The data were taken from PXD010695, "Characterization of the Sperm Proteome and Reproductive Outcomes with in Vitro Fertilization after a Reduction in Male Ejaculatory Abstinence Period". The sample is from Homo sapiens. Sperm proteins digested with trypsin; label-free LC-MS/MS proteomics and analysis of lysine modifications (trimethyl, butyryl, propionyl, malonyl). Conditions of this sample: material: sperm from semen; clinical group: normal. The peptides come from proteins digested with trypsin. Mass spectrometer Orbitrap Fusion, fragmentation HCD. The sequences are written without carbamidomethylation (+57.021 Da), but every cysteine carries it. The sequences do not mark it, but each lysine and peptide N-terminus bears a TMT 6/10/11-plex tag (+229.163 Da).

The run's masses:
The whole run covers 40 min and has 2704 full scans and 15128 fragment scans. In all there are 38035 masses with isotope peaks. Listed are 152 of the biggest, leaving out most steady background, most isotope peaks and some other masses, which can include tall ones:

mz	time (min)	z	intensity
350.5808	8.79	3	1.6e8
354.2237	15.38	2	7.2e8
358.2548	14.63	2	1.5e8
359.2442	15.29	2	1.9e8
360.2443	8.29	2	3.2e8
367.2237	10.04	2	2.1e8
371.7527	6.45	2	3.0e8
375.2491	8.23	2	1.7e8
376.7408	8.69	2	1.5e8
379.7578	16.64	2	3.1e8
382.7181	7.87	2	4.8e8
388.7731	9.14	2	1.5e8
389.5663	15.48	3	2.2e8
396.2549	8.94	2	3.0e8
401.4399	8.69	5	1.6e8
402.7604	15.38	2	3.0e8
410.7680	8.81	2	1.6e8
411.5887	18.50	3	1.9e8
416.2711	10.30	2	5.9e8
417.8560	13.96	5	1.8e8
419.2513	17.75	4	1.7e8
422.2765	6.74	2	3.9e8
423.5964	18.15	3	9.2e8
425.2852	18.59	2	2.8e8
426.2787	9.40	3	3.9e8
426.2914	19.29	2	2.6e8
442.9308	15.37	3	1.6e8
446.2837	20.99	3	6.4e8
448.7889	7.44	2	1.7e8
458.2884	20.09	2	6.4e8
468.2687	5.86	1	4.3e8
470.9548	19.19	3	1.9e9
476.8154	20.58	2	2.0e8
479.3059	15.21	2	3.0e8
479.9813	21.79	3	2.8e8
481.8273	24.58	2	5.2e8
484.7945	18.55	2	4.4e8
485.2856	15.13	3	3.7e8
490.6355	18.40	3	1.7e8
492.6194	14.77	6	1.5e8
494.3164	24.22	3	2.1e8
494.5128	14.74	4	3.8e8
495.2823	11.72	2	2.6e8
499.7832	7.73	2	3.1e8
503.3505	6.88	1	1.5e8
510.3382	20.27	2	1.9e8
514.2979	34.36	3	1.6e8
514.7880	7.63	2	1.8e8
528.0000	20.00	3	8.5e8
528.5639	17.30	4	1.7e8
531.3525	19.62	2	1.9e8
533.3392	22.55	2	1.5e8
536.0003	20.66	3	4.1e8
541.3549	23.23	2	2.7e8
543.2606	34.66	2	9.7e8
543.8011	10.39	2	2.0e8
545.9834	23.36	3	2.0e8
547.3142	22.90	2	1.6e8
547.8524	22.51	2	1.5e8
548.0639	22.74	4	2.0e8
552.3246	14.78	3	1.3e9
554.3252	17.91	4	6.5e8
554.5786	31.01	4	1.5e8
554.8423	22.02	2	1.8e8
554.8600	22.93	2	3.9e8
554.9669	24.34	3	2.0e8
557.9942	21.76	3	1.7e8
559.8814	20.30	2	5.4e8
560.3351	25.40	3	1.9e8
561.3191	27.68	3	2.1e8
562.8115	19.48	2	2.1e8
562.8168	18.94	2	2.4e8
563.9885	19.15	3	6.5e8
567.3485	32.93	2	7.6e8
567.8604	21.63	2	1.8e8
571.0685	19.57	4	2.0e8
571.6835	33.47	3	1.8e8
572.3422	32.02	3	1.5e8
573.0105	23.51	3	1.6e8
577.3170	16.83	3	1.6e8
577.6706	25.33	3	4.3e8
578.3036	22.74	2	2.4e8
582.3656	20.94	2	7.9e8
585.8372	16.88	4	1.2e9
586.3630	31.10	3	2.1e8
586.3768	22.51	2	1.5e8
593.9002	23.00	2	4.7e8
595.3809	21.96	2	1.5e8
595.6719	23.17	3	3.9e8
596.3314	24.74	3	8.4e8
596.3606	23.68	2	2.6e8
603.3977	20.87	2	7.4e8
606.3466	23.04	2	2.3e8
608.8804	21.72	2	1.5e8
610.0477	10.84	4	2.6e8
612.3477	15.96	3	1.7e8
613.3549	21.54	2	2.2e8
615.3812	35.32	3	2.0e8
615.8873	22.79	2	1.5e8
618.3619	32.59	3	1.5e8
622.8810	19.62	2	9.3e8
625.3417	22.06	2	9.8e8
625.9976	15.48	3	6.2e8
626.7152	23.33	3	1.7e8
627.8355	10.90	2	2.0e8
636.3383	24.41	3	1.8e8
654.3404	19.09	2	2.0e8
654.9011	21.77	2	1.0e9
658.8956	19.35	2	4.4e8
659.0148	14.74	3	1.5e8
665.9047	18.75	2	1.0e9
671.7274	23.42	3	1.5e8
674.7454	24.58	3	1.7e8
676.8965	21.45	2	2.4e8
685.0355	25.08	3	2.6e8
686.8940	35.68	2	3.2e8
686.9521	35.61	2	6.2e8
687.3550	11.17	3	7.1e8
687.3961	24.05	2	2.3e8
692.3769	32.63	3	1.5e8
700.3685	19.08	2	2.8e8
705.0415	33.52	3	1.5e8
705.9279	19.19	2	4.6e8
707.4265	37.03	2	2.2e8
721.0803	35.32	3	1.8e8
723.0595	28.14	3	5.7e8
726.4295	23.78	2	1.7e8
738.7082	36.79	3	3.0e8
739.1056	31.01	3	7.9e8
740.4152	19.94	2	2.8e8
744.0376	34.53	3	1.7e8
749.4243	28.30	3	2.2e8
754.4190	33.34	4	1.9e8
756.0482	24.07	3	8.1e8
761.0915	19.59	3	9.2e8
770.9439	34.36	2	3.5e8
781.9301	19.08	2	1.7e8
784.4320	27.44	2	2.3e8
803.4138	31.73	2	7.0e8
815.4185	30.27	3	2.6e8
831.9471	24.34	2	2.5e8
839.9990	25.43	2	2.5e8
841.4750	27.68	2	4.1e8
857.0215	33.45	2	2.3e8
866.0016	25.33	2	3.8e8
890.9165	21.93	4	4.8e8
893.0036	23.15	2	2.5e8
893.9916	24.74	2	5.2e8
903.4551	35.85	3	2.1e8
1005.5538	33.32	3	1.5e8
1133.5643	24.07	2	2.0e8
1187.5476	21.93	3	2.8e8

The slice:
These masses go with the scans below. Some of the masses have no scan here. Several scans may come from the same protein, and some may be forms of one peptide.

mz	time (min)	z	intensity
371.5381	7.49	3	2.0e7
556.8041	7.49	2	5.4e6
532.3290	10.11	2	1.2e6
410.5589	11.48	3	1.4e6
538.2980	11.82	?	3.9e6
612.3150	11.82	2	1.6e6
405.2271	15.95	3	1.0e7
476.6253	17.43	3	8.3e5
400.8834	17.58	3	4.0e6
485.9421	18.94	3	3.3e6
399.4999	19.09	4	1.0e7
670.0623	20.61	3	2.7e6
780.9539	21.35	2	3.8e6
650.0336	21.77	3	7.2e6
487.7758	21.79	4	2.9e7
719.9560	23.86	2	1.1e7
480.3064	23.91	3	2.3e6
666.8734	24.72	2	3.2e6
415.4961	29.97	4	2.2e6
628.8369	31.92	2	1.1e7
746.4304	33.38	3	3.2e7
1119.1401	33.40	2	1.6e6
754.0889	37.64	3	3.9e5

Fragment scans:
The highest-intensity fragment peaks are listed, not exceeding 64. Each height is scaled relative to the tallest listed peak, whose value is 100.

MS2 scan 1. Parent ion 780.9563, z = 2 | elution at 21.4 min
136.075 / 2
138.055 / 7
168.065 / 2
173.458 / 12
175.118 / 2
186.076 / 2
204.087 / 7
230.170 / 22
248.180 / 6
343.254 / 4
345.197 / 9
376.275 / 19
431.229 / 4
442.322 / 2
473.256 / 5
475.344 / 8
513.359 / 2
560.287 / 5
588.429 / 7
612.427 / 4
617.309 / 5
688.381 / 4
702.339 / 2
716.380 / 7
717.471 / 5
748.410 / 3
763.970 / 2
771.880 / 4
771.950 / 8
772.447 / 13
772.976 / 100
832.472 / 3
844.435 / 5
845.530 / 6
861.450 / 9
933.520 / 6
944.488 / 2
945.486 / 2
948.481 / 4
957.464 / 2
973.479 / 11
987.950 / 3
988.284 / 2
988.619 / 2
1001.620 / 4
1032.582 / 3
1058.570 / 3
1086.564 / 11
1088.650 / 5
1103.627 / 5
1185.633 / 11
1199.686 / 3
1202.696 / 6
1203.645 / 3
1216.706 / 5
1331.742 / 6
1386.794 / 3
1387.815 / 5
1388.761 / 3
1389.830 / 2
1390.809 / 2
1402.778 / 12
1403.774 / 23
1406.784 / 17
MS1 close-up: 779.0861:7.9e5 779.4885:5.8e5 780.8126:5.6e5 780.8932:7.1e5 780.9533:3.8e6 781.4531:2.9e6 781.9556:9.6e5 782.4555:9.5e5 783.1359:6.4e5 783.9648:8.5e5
Peptide matches:
1) DQSGVQELVK, very strong
Protein: Armadillo repeat-containing protein 6 (ARMC6, Q6NXE6)
Labelled peaks: 376.275: y1; 475.344: y2; 588.429: y3; 717.471: y4; 845.530: y5; 1001.620: y7; 1088.650: y8; 1216.706: y9; 345.197: b1; 473.256: b2; 560.287: b3; 617.309: b4; 716.380: b5; 844.435: b6; 973.479: b7; 1086.564: b8; 1185.633: b9; 1199.686: y9-NH3; 688.381: a5; 945.486: a7; 1058.570: a8; 771.950: precursor-H2O^2; 772.447: precursor-NH3^2; 230.170: intact tag

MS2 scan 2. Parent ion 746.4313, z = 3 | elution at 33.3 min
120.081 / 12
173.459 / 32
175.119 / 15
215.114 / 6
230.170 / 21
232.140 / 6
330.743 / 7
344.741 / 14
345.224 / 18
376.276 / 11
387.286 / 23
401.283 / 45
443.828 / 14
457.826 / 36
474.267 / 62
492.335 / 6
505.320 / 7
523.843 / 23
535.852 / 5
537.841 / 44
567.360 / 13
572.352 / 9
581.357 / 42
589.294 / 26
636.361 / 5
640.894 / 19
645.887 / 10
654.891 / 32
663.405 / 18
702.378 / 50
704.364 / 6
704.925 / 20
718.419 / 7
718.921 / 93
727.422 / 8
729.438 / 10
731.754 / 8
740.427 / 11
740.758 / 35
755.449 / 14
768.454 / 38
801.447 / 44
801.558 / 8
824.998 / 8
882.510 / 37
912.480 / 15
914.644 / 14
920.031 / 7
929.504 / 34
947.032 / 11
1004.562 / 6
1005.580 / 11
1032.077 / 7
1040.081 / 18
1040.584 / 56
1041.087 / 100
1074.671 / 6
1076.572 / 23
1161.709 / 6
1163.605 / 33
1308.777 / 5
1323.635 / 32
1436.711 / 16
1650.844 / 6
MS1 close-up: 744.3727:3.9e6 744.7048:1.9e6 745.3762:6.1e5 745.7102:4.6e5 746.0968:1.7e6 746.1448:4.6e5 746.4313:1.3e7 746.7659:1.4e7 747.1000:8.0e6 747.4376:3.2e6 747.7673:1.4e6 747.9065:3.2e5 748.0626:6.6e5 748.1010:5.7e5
Peptide matches:
1) KTLLCSFQVLDELGR, very strong
Protein: Cathepsin F (CTSF, Q9UBX1)
Labelled peaks: 175.119: y1; 232.140: y2; 345.224: y3; 474.267: y4; 589.294: y5; 702.378: y6; 801.447: y7; 929.504: y8; 1076.572: y9; 1163.605: y10; 1323.635: y11; 1436.711: y12; 1650.844: y14; 344.741: b2^2; 801.558: b3; 401.283: b3^2; 914.644: b4; 457.826: b4^2; 1074.671: b5; 537.841: b5^2; 1161.709: b6; 581.357: b6^2; 1308.777: b7; 654.891: b7^2; 718.921: b8^2; 768.454: b9^2; 824.998: b10^2; 882.510: b11^2; 947.032: b12^2; 1032.077: b14^2; 215.114: y2-NH3; 912.480: y8-NH3; 572.352: b6-H2O^2; 645.887: b7-H2O^2; 740.427: precursor-H2O^3; 740.758: precursor-NH3^3; 120.081: immonium F; 230.170: intact tag

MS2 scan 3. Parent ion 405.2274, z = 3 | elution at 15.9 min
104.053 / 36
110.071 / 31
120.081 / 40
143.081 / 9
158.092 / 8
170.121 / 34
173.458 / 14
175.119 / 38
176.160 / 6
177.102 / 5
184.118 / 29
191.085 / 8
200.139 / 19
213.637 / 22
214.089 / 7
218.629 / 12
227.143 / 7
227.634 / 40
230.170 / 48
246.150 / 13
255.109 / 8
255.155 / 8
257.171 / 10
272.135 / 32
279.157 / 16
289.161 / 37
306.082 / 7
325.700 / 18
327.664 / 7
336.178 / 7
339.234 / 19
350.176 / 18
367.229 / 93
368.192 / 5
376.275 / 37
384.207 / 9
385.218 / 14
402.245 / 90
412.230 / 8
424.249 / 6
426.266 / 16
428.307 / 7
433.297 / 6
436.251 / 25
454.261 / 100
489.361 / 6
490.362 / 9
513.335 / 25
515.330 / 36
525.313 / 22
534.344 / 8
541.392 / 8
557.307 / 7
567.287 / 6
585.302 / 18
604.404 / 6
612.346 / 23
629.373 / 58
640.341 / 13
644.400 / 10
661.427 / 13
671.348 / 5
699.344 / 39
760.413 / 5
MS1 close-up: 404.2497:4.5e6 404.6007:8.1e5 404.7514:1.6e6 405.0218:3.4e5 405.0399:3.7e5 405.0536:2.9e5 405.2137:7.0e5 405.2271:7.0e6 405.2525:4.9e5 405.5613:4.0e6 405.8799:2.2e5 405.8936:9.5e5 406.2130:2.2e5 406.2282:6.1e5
Peptide matches:
1) HSMNILNR, very strong
Protein: ATP-dependent RNA helicase DDX19A (DDX19A, Q9NUU7) (or a close relative)
Labelled peaks: 175.119: y1; 289.161: y2; 402.245: y3; 515.330: y4; 629.373: y5; 760.413: y6; 367.229: b1; 184.118: b1^2; 454.261: b2; 227.634: b2^2; 585.302: b3; 699.344: b4; 350.176: b4^2; 158.092: y1-NH3; 272.135: y2-NH3; 385.218: y3-NH3; 612.346: y5-NH3; 436.251: b2-H2O; 218.629: b2-H2O^2; 567.287: b3-H2O; 339.234: a1; 426.266: a2; 557.307: a3; 671.348: a4; 104.053: immonium M; 110.071: immonium H; 230.170: intact tag

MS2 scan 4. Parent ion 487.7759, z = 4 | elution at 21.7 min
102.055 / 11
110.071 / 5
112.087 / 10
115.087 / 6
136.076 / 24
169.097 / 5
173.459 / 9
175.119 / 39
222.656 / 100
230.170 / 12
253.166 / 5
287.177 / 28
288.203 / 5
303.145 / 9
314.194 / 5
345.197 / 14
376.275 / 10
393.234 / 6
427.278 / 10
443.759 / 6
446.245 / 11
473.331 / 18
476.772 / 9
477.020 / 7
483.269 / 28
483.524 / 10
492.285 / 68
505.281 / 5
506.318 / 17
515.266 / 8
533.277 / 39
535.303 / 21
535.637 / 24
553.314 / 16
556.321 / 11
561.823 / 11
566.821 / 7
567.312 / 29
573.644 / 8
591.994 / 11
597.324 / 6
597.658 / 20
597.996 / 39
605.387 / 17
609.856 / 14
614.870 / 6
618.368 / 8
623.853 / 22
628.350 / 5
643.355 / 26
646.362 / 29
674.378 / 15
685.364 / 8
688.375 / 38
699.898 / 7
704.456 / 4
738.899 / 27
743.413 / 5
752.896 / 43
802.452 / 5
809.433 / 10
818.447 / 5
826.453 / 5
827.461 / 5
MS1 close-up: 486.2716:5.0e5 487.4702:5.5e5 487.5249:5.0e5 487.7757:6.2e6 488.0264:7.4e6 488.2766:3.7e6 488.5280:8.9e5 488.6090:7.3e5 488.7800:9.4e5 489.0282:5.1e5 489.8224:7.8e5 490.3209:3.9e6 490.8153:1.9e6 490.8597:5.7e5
Peptide matches:
1) DTSLYRPALEELRR, very strong
Protein: 26S proteasome non-ATPase regulatory subunit 2 (PSMD2, Q13200)
Labelled peaks: 175.119: y1; 222.656: y3^2; 287.177: y4^2; 443.759: y7^2; 492.285: y8^2; 802.452: y13^2; 535.303: y13^3; 345.197: b1; 446.245: b2; 533.277: b3; 646.362: b4; 483.269: b6^2; 567.312: b8^2; 623.853: b9^2; 688.375: b10^2; 752.896: b11^2; 591.994: b13^3; 314.194: y2-NH3; 427.278: y3-NH3; 556.321: y4-NH3; 685.364: y5-NH3; 561.823: y9-NH3^2; 643.355: y10-NH3^2; 699.898: y11-NH3^2; 743.413: y12-NH3^2; 515.266: b3-H2O; 628.350: b4-H2O; 505.281: a3; 618.368: a4; 483.524: precursor-NH3^4; 169.097: internal PA; 102.055: immonium E; 112.087: immonium R-NH3; 136.076: immonium Y; 230.170: intact tag; 535.637: y13^3 iso1

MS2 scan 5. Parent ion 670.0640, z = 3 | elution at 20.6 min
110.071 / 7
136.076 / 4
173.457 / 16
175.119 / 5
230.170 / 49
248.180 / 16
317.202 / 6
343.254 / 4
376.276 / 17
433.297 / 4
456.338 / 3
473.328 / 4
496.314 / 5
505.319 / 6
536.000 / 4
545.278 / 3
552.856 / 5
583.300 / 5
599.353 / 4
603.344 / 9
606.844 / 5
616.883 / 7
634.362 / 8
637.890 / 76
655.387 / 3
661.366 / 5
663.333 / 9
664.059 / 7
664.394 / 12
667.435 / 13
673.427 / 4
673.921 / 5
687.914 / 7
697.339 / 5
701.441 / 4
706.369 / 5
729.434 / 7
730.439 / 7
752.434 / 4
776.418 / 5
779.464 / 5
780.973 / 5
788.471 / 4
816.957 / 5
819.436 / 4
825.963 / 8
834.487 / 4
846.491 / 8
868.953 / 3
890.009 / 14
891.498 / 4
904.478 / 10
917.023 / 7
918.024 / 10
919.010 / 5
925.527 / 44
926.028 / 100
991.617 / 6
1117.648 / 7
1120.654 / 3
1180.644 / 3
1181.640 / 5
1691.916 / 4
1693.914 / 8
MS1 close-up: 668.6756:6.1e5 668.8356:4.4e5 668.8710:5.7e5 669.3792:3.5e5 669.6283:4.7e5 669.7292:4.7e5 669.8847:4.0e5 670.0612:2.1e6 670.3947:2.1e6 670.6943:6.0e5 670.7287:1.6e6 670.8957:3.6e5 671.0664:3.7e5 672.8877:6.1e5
Peptide matches:
1) SMTNLQIKEEK, very strong
Protein: ATP-dependent RNA helicase DDX19A (DDX19A, Q9NUU7)
Labelled peaks: 376.276: y1; 505.319: y2; 634.362: y3; 991.617: y4; 496.314: y4^2; 552.856: y5^2; 616.883: y6^2; 673.427: y7^2; 780.973: y9^2; 846.491: y10^2; 317.202: b1; 663.333: b4; 776.418: b5; 904.478: b6; 687.914: b8^2; 752.434: b9^2; 816.957: b10^2; 664.059: precursor-H2O^3; 664.394: precursor-NH3^3; 729.434: internal IKEE; 230.170: intact tag

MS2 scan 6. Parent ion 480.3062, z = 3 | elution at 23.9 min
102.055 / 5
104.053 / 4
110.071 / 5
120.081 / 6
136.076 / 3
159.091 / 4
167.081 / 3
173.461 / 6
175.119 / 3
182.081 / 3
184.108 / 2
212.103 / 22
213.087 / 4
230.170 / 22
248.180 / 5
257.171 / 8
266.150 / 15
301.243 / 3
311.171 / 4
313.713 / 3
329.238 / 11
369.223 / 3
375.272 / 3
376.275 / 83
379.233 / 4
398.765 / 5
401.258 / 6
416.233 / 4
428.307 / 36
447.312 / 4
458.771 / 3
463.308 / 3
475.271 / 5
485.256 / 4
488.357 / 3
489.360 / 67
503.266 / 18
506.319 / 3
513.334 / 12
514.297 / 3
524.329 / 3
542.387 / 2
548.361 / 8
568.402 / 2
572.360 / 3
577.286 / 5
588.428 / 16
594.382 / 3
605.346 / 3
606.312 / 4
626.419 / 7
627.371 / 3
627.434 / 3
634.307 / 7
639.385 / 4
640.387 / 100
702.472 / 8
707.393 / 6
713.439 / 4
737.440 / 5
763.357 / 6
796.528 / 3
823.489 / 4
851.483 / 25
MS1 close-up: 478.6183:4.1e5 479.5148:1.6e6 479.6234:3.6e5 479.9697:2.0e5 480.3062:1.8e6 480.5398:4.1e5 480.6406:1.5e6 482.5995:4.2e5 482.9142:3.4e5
Peptide matches:
1) VVPDPNVIK, very strong
Protein: ATP-dependent RNA helicase DDX19A (DDX19A, Q9NUU7) (or a close relative)
Labelled peaks: 376.275: y1; 489.360: y2; 588.428: y3; 702.472: y4; 329.238: b1; 428.307: b2; 640.387: b4; 737.440: b5; 851.483: b6; 301.243: a1; 823.489: a6; 184.108: internal PN-CO; 212.103: internal PN; 213.087: internal PD; 311.171: internal PNV; 230.170: intact tag

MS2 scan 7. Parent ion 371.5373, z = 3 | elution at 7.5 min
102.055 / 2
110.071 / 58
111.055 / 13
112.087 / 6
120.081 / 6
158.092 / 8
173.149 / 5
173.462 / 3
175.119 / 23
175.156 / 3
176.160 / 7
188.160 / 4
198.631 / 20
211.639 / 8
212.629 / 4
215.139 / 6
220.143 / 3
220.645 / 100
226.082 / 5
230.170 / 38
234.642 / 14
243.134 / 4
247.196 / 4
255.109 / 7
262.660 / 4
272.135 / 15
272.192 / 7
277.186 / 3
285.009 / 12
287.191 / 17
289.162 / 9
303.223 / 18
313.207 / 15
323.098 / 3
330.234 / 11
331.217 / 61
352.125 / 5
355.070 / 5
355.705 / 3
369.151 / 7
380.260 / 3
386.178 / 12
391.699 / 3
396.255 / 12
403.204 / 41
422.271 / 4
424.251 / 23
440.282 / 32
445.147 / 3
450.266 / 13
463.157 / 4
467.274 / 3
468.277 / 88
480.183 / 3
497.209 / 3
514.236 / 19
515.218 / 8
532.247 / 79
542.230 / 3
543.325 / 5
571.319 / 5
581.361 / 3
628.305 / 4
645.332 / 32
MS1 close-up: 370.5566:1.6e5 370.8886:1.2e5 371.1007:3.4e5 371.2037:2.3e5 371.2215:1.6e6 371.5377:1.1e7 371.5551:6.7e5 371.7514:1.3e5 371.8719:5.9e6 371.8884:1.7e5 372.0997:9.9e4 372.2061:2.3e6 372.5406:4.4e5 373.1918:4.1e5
Peptide matches:
1) THLENNR, very strong
Protein: 26S proteasome non-ATPase regulatory subunit 2 (PSMD2, Q13200)
Labelled peaks: 175.119: y1; 289.162: y2; 403.204: y3; 532.247: y4; 645.332: y5; 391.699: y6^2; 331.217: b1; 468.277: b2; 234.642: b2^2; 581.361: b3; 355.705: b4^2; 158.092: y1-NH3; 272.135: y2-NH3; 386.178: y3-NH3; 514.236: y4-H2O; 515.218: y4-NH3; 628.305: y5-NH3; 450.266: b2-H2O; 303.223: a1; 440.282: a2; 215.139: internal LE-CO; 243.134: internal LE; 102.055: immonium E; 110.071: immonium H; 112.087: immonium R-NH3; 230.170: intact tag

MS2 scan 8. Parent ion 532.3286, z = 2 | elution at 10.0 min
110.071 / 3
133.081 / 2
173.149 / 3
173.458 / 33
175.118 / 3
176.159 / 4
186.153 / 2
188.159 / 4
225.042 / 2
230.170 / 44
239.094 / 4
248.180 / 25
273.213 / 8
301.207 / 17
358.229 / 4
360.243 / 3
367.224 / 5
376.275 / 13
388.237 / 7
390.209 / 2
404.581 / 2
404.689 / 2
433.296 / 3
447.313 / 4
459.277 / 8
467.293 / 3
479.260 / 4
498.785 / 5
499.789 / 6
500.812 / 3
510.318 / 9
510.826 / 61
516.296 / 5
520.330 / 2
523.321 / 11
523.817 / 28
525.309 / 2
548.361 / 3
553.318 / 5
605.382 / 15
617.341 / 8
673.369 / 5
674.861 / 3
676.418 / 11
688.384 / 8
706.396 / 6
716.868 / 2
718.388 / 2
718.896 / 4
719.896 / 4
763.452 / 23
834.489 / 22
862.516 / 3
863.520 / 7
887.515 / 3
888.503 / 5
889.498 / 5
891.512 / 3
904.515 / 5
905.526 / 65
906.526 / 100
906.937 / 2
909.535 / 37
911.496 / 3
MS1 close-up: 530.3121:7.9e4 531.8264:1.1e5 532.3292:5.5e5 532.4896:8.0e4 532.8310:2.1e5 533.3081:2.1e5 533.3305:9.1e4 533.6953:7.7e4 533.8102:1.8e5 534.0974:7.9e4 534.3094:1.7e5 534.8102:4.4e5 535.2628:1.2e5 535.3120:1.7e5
Peptide matches:
1) ASAGTAK, very strong
Protein: Superkiller complex protein 3 (SKIC3, Q6PGP7)
Labelled peaks: 376.275: y1; 447.313: y2; 548.361: y3; 605.382: y4; 676.418: y5; 763.452: y6; 301.207: b1; 388.237: b2; 459.277: b3; 516.296: b4; 617.341: b5; 688.384: b6; 273.213: a1; 360.243: a2; 523.321: precursor-H2O^2; 523.817: precursor-NH3^2; 230.170: intact tag

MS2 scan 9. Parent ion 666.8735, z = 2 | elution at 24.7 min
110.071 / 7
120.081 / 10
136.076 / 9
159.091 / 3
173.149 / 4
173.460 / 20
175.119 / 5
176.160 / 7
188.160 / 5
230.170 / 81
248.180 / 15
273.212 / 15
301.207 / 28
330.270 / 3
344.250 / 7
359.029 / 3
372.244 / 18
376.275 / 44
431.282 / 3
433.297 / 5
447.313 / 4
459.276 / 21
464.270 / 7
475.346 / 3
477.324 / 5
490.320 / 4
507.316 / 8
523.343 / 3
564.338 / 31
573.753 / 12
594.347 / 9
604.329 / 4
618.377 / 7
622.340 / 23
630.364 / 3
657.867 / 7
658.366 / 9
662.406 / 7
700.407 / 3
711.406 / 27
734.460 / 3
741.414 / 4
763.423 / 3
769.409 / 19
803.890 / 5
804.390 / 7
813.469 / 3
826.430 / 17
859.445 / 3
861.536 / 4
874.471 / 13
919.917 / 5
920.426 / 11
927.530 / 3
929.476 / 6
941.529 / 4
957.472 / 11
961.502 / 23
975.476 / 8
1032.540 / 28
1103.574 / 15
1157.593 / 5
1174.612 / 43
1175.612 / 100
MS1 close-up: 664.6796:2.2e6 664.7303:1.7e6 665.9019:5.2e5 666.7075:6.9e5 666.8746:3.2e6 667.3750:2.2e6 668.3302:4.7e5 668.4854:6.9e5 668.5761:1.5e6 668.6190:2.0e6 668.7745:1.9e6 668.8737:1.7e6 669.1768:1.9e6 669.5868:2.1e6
Peptide matches:
1) AASYFGMK, very strong
Protein: Sphingosine-1-phosphate lyase 1 (SGPL1, O95470)
Labelled peaks: 376.275: y1; 507.316: y2; 564.338: y3; 711.406: y4; 874.471: y5; 961.502: y6; 1032.540: y7; 301.207: b1; 372.244: b2; 459.276: b3; 622.340: b4; 769.409: b5; 826.430: b6; 957.472: b7; 604.329: b4-H2O; 273.212: a1; 344.250: a2; 431.282: a3; 594.347: a4; 741.414: a5; 929.476: a7; 657.867: precursor-H2O^2; 658.366: precursor-NH3^2; 120.081: immonium F; 136.076: immonium Y; 230.170: intact tag

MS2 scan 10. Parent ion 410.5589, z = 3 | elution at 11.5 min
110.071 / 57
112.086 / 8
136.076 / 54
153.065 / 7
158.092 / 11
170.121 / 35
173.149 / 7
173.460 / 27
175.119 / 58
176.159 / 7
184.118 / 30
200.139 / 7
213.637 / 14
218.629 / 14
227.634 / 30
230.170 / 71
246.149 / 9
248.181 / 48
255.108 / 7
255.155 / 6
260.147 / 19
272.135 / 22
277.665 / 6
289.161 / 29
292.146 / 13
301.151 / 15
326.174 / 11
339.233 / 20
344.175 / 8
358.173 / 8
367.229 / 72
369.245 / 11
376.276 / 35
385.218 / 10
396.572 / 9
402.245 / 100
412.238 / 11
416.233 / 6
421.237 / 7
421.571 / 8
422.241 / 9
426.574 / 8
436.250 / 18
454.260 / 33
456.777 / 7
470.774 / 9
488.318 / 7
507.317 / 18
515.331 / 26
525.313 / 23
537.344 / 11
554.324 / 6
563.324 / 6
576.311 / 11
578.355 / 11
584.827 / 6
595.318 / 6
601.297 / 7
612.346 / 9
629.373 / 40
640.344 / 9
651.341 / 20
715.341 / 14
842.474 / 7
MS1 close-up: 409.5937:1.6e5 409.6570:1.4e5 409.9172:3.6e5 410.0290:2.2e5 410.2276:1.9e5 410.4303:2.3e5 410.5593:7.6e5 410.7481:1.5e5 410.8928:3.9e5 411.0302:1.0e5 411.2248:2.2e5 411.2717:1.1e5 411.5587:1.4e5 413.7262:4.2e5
Compared with scan 3, this peptide measures about 15.99 Da heavier. Shared peaks include scan 3's b1^2, b2, b2^2, y1, y2, y3, y4 and y5. Shifted by that mass, divided by the ion's charge: that scan's b3 to 601.297, b4 to 715.341, b4^2 to 358.173.
Peptide matches:
1) HSM[+15.9949]NILNR, very strong
Protein: ATP-dependent RNA helicase DDX19A (DDX19A, Q9NUU7) (or a close relative)
Labelled peaks: 175.119: y1; 289.161: y2; 402.245: y3; 515.331: y4; 629.373: y5; 367.229: b1; 184.118: b1^2; 454.260: b2; 227.634: b2^2; 601.297: b3; 301.151: b3^2; 715.341: b4; 358.173: b4^2; 158.092: y1-NH3; 272.135: y2-NH3; 385.218: y3-NH3; 612.346: y5-NH3; 436.250: b2-H2O; 218.629: b2-H2O^2; 292.146: b3-H2O^2; 651.341: b4-CH4SO; 339.233: a1; 110.071: immonium H; 112.086: immonium R-NH3; 230.170: intact tag

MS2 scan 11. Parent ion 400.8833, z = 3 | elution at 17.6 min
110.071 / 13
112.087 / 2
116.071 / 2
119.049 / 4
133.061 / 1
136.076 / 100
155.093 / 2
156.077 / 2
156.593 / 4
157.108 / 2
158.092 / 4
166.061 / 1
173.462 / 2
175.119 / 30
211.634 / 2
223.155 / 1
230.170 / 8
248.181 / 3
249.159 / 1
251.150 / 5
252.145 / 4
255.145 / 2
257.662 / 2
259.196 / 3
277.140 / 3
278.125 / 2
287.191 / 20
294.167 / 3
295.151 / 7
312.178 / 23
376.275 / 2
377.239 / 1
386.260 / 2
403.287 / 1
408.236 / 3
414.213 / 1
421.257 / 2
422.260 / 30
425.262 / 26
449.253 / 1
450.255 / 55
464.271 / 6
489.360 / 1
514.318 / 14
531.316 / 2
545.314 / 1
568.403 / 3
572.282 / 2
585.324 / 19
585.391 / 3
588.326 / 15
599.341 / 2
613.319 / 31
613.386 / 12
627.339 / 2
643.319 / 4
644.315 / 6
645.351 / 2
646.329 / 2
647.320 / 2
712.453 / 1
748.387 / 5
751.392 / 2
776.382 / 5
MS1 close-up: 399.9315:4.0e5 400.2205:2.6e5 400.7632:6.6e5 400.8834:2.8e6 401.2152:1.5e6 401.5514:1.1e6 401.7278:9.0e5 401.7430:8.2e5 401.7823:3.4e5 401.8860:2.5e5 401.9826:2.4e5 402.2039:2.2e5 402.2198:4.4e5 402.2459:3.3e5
Peptide matches:
1) GYYYLHR, very strong
Protein: Cathepsin F (CTSF, Q9UBX1)
Labelled peaks: 175.119: y1; 312.178: y2; 156.593: y2^2; 425.262: y3; 588.326: y4; 751.392: y5; 287.191: b1; 450.255: b2; 613.319: b3; 776.382: b4; 157.108: y1-H2O; 158.092: y1-NH3; 294.167: y2-H2O; 295.151: y2-NH3; 408.236: y3-NH3; 259.196: a1; 422.260: a2; 585.324: a3; 748.387: a4; 223.155: internal LH-CO; 251.150: internal LH; 414.213: internal YLH; 110.071: immonium H; 112.087: immonium R-NH3; 136.076: immonium Y; 230.170: intact tag

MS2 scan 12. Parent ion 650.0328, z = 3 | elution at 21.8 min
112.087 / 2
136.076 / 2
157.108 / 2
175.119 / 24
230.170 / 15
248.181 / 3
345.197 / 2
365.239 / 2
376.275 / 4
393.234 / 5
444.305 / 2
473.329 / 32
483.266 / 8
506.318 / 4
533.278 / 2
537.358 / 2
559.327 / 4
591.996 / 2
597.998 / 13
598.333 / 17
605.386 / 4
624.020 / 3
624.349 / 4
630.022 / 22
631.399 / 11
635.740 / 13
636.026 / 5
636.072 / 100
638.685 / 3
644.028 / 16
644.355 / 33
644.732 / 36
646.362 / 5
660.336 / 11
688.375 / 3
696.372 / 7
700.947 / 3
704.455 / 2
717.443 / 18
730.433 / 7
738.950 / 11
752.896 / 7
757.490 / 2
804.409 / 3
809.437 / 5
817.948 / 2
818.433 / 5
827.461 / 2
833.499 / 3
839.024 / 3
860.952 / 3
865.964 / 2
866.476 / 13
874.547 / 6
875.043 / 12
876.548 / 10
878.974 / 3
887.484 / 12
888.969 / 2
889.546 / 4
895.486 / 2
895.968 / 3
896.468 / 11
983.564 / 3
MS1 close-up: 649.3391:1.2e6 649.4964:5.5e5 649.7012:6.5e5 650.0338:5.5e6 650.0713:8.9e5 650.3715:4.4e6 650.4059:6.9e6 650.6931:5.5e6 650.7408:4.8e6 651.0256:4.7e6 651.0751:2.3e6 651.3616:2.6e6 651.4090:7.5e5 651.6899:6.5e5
The same neutral mass as scan 4, in a different charge state and at about the same time. Shared peaks include that scan's b1, b3, b4, b6^2, b10^2, b11^2 and y1.
Peptide matches:
1) DTSLYRPALEELRR, very strong
Protein: 26S proteasome non-ATPase regulatory subunit 2 (PSMD2, Q13200)
Labelled peaks: 175.119: y1; 444.305: y3; 983.564: y8; 345.197: b1; 533.278: b3; 646.362: b4; 483.266: b6^2; 688.375: b10^2; 752.896: b11^2; 887.484: b13^2; 157.108: y1-H2O; 878.974: b13-NH3^2; 644.028: precursor-H2O^3; 644.355: precursor-NH3^3; 112.087: immonium R-NH3; 136.076: immonium Y; 230.170: intact tag

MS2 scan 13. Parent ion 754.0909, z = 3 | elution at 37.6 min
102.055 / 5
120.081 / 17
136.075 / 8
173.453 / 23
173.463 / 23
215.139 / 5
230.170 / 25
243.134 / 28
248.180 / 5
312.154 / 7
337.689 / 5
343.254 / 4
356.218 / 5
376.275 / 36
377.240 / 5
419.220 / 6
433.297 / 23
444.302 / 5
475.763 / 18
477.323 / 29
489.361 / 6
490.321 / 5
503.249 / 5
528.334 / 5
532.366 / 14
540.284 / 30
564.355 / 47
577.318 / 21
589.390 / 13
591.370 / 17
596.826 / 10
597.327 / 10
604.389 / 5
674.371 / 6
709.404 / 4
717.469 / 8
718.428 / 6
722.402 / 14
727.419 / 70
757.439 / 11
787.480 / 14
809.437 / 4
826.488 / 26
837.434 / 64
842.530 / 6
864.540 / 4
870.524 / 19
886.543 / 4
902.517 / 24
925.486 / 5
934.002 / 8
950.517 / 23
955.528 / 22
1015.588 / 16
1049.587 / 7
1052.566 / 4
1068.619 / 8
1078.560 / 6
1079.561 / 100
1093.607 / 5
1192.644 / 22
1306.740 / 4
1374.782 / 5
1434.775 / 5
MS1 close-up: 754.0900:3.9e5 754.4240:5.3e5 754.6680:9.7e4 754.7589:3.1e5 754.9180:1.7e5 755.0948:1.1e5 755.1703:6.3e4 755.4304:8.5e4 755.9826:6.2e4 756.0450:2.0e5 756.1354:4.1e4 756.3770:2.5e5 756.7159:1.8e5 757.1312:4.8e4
Peptide matches:
1) AFEPYLEILEVYSTK, very strong
Protein: Sphingosine-1-phosphate lyase 1 (SGPL1, O95470)
Labelled peaks: 376.275: y1; 477.323: y2; 564.355: y3; 727.419: y4; 826.488: y5; 955.528: y6; 1068.619: y7; 577.318: b3; 674.371: b4; 837.434: b5; 950.517: b6; 1079.561: b7; 1192.644: b8; 1434.775: b10; 709.404: y4-H2O; 809.437: a5; 215.139: internal LE-CO; 243.134: internal LE; 356.218: internal LEI; 503.249: internal EPYL; 102.055: immonium E; 120.081: immonium F; 136.075: immonium Y; 230.170: intact tag

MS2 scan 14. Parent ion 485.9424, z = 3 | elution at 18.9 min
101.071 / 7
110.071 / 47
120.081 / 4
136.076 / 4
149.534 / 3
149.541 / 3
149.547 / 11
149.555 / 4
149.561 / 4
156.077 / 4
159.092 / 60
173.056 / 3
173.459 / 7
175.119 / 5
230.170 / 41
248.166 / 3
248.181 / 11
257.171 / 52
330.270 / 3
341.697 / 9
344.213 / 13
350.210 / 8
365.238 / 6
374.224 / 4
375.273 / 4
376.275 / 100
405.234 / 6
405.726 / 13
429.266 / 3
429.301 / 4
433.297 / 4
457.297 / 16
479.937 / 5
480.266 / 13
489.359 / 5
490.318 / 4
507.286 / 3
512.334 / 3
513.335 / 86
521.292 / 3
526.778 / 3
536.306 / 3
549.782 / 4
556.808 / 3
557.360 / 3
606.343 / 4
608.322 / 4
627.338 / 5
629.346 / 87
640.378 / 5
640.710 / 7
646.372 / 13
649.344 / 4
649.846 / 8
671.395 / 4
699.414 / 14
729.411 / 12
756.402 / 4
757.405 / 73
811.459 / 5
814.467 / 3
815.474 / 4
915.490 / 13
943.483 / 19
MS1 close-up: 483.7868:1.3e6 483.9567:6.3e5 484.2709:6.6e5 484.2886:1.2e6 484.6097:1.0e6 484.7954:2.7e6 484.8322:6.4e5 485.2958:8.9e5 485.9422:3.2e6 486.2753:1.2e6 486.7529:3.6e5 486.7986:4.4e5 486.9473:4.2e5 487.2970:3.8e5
Peptide matches:
1) NLGDQWHK, very strong
Protein: Ribose-5-phosphate isomerase (RPIA, P49247)
Labelled peaks: 376.275: y1; 513.335: y2; 257.171: y2^2; 699.414: y3; 350.210: y3^2; 556.808: y7^2; 344.213: b1; 457.297: b2; 629.346: b4; 757.405: b5; 943.483: b6; 341.697: y3-NH3^2; 405.726: y4-NH3^2; 429.301: a2; 729.411: a5; 915.490: a6; 479.937: precursor-H2O^3; 480.266: precursor-NH3^3; 173.056: internal GD; 101.071: immonium Q; 110.071: immonium H; 159.092: immonium W; 230.170: intact tag

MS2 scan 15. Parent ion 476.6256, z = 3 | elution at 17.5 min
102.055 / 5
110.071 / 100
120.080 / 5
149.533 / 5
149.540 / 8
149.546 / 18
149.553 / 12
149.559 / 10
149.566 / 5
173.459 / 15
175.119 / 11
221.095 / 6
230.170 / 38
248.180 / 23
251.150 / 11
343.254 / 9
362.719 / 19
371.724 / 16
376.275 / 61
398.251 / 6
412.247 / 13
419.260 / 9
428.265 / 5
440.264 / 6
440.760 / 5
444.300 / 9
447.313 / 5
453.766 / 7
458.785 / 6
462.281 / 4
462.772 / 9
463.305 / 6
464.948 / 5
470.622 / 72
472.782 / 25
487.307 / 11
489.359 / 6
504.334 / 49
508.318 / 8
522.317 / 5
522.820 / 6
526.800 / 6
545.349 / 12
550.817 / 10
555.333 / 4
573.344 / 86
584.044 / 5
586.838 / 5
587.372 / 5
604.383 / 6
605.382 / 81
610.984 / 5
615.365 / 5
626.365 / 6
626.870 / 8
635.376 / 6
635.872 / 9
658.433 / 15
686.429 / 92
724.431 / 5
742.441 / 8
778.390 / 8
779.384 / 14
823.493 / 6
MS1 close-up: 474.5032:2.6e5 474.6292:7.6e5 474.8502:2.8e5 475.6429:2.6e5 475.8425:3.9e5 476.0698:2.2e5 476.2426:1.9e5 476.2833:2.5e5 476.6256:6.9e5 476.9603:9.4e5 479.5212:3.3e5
Peptide matches:
1) LTELHTQK, very strong
Protein: Serine/threonine-protein kinase MRCK alpha (CDC42BPA, Q5VT25)
Labelled peaks: 376.275: y1; 504.334: y2; 605.382: y3; 742.441: y4; 371.724: y4^2; 428.265: y5^2; 343.254: b1; 444.300: b2; 573.344: b3; 686.429: b4; 823.493: b5; 412.247: b5^2; 462.772: b6^2; 526.800: b7^2; 487.307: y2-NH3; 587.372: y3-H2O; 724.431: y4-H2O; 362.719: y4-H2O^2; 419.260: y5-H2O^2; 555.333: b3-H2O; 453.766: b6-H2O^2; 545.349: a3; 658.433: a4; 470.622: precursor-H2O^3; 251.150: internal LH; 102.055: immonium E; 110.071: immonium H; 230.170: intact tag

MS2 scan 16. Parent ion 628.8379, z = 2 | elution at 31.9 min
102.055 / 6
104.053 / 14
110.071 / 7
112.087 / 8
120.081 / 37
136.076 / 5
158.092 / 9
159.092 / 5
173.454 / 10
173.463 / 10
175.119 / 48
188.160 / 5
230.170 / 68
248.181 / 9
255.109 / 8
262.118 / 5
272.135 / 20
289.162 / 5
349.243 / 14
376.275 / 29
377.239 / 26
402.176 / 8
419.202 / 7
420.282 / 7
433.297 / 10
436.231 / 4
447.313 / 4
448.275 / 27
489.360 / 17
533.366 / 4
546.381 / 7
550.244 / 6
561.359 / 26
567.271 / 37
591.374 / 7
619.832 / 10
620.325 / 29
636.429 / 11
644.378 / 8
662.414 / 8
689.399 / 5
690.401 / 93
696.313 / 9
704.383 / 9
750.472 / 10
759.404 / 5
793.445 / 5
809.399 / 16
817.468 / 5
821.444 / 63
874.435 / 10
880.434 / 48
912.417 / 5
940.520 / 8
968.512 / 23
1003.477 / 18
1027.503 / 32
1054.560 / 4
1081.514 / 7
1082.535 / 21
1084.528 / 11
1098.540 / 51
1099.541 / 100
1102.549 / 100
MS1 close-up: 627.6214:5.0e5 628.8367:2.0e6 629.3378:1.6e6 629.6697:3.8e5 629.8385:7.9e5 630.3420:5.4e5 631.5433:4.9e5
Peptide matches:
1) FALEMFNR, very strong
Protein: Cathepsin F (CTSF, Q9UBX1)
Labelled peaks: 175.119: y1; 289.162: y2; 436.231: y3; 567.271: y4; 696.313: y5; 809.399: y6; 880.434: y7; 377.239: b1; 448.275: b2; 561.359: b3; 690.401: b4; 821.444: b5; 968.512: b6; 158.092: y1-NH3; 272.135: y2-NH3; 419.202: y3-NH3; 550.244: y4-NH3; 349.243: a1; 420.282: a2; 533.366: a3; 793.445: a5; 940.520: a6; 619.832: precursor-H2O^2; 620.325: precursor-NH3^2; 262.118: internal FN; 102.055: immonium E; 104.053: immonium M; 112.087: immonium R-NH3; 120.081: immonium F; 230.170: intact tag

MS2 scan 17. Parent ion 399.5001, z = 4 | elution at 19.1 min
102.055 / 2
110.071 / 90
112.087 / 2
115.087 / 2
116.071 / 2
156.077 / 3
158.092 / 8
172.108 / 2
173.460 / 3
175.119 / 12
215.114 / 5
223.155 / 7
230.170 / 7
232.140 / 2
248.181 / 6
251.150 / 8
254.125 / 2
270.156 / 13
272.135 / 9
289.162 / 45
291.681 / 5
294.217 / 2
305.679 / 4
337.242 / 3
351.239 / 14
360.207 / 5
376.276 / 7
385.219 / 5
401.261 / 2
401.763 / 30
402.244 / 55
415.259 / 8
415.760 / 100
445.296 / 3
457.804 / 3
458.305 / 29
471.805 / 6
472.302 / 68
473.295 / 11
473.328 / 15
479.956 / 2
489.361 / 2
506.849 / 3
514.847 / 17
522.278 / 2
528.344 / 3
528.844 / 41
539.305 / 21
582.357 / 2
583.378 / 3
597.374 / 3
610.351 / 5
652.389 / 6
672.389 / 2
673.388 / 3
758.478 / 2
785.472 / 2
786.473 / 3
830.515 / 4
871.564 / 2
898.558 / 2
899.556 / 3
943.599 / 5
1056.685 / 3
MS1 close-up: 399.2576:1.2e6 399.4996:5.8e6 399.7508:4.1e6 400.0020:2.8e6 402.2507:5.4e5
Peptide matches:
1) KNELLHLGGR, very strong
Protein: Superkiller complex protein 3 (SKIC3, Q6PGP7)
Labelled peaks: 175.119: y1; 232.140: y2; 289.162: y3; 402.244: y4; 539.305: y5; 270.156: y5^2; 652.389: y6; 294.217: b1^2; 351.239: b2^2; 830.515: b3; 415.760: b3^2; 943.599: b4; 472.302: b4^2; 1056.685: b5; 528.844: b5^2; 597.374: b6^2; 158.092: y1-NH3; 215.114: y2-NH3; 272.135: y3-NH3; 385.219: y4-NH3; 522.278: y5-NH3; 223.155: internal LH-CO; 251.150: internal LH; 102.055: immonium E; 110.071: immonium H; 112.087: immonium R-NH3; 230.170: intact tag

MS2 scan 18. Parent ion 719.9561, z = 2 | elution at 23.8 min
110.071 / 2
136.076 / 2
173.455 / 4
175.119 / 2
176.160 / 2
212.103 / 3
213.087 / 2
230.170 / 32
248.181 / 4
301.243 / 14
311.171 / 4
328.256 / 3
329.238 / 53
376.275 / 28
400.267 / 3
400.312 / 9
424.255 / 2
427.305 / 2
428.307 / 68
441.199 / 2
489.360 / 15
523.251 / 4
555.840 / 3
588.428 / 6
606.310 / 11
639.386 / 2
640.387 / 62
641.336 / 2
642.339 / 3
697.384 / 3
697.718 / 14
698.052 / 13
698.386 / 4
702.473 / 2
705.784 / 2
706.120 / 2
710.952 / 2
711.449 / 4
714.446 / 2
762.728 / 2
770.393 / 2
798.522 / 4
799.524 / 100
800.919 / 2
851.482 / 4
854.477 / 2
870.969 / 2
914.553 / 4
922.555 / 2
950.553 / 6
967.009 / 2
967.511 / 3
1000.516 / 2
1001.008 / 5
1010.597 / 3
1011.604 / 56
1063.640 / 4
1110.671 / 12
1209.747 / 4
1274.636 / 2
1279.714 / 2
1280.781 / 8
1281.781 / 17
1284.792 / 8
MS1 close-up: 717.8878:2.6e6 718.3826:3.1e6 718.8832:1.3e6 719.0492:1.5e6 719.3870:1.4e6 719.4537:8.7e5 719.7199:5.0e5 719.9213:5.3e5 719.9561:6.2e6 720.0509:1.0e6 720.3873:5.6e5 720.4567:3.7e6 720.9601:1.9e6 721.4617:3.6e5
Same neutral mass as scan 6, at another charge and at about the same time. The peaks in common include scan 6's b1, b2, b4, b6, y1, y2, y3 and y4.
Peptide matches:
1) VVPDPNVIK, very strong
Protein: ATP-dependent RNA helicase DDX19A (DDX19A, Q9NUU7) (or a close relative)
Labelled peaks: 376.275: y1; 489.360: y2; 588.428: y3; 702.473: y4; 799.524: y5; 400.267: y5^2; 914.553: y6; 1011.604: y7; 1110.671: y8; 555.840: y8^2; 329.238: b1; 428.307: b2; 640.387: b4; 851.482: b6; 950.553: b7; 1063.640: b8; 301.243: a1; 400.312: a2; 922.555: a7; 710.952: precursor-H2O^2; 711.449: precursor-NH3^2; 212.103: internal PN; 213.087: internal PD; 311.171: internal PNV; 424.255: internal PNVI; 523.251: internal PDPNV; 230.170: intact tag

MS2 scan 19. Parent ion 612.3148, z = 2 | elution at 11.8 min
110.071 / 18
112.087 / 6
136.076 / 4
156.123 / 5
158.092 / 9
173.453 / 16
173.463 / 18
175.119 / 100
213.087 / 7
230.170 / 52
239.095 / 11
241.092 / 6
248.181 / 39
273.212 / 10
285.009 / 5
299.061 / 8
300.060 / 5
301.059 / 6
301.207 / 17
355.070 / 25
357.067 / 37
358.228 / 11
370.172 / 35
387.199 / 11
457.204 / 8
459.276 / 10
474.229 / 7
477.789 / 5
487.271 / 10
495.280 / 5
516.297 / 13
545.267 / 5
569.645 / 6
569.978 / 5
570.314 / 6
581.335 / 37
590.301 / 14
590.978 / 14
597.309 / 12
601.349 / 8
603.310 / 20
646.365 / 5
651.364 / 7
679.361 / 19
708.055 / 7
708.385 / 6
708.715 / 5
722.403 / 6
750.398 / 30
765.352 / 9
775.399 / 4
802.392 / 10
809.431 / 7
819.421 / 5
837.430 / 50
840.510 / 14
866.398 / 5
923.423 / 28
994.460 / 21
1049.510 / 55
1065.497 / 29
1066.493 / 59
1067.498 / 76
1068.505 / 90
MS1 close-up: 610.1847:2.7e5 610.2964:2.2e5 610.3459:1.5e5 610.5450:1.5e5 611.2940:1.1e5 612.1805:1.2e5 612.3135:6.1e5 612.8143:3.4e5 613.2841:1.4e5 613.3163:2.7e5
Peptide matches:
1) AGTGYASPDR, very strong
Protein: WD repeat-containing protein 62 (WDR62, O43379)
Labelled peaks: 175.119: y1; 387.199: y3; 474.229: y4; 545.267: y5; 765.352: y7; 866.398: y8; 923.423: y9; 301.207: b1; 358.228: b2; 459.276: b3; 516.297: b4; 679.361: b5; 750.398: b6; 837.430: b7; 1049.510: b9; 158.092: y1-NH3; 370.172: y3-NH3; 457.204: y4-NH3; 819.421: b7-H2O; 273.212: a1; 651.364: a5; 722.403: a6; 809.431: a7; 603.310: precursor-H2O^2; 112.087: immonium R-NH3; 136.076: immonium Y; 230.170: intact tag

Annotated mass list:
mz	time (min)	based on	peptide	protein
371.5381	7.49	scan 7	THLENNR	PSMD2
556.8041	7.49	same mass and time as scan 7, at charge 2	THLENNR	PSMD2
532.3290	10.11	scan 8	ASAGTAK	SKIC3
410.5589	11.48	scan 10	HSM[+15.9949]NILNR	DDX19A (or a close relative)
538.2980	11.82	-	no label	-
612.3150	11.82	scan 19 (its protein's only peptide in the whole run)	AGTGYASPDR	WDR62 (rests on one peptide)
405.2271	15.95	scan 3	HSMNILNR	DDX19A (or a close relative)
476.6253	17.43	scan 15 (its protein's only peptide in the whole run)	LTELHTQK	CDC42BPA (rests on one peptide)
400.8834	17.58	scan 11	GYYYLHR	CTSF
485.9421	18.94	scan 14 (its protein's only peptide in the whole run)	NLGDQWHK	RPIA (rests on one peptide)
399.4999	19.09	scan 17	KNELLHLGGR	SKIC3
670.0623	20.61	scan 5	SMTNLQIKEEK	DDX19A
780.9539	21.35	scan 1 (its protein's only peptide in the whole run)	DQSGVQELVK	ARMC6 (rests on one peptide)
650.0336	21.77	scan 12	DTSLYRPALEELRR	PSMD2
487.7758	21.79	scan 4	DTSLYRPALEELRR	PSMD2
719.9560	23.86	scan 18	VVPDPNVIK	DDX19A (or a close relative)
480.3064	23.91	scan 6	VVPDPNVIK	DDX19A (or a close relative)
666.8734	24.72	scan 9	AASYFGMK	SGPL1
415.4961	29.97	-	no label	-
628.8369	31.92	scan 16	FALEMFNR	CTSF
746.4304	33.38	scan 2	KTLLCSFQVLDELGR	CTSF
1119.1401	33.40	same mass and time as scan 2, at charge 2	KTLLCSFQVLDELGR	CTSF
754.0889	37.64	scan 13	AFEPYLEILEVYSTK	SGPL1

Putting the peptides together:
- Scans 2, 11 and 16: 3 peptides of Cathepsin F (CTSF, Q9UBX1). These scans cover residues 45-52, 102-116 and 461-467 of its 484 residues.
- Scans 3, 5, 6, 10 and 18: 3 peptides of ATP-dependent RNA helicase DDX19A (DDX19A, Q9NUU7). These scans cover residues 19-29, 287-295 and 446-453 of its 478 residues. 2 of the peptides could also come from a close relative.
- Scans 4, 7 and 12: 2 peptides of 26S proteasome non-ATPase regulatory subunit 2 (PSMD2, Q13200). These scans cover residues 67-80 and 351-357 of its 908 residues.
- Scans 8 and 17: 2 peptides of Superkiller complex protein 3 (SKIC3, Q6PGP7). These scans cover residues 558-564 and 755-764 of its 1564 residues.
- Scans 9 and 13: 2 peptides of Sphingosine-1-phosphate lyase 1 (SGPL1, O95470). These scans cover residues 11-25 and 248-255 of its 568 residues.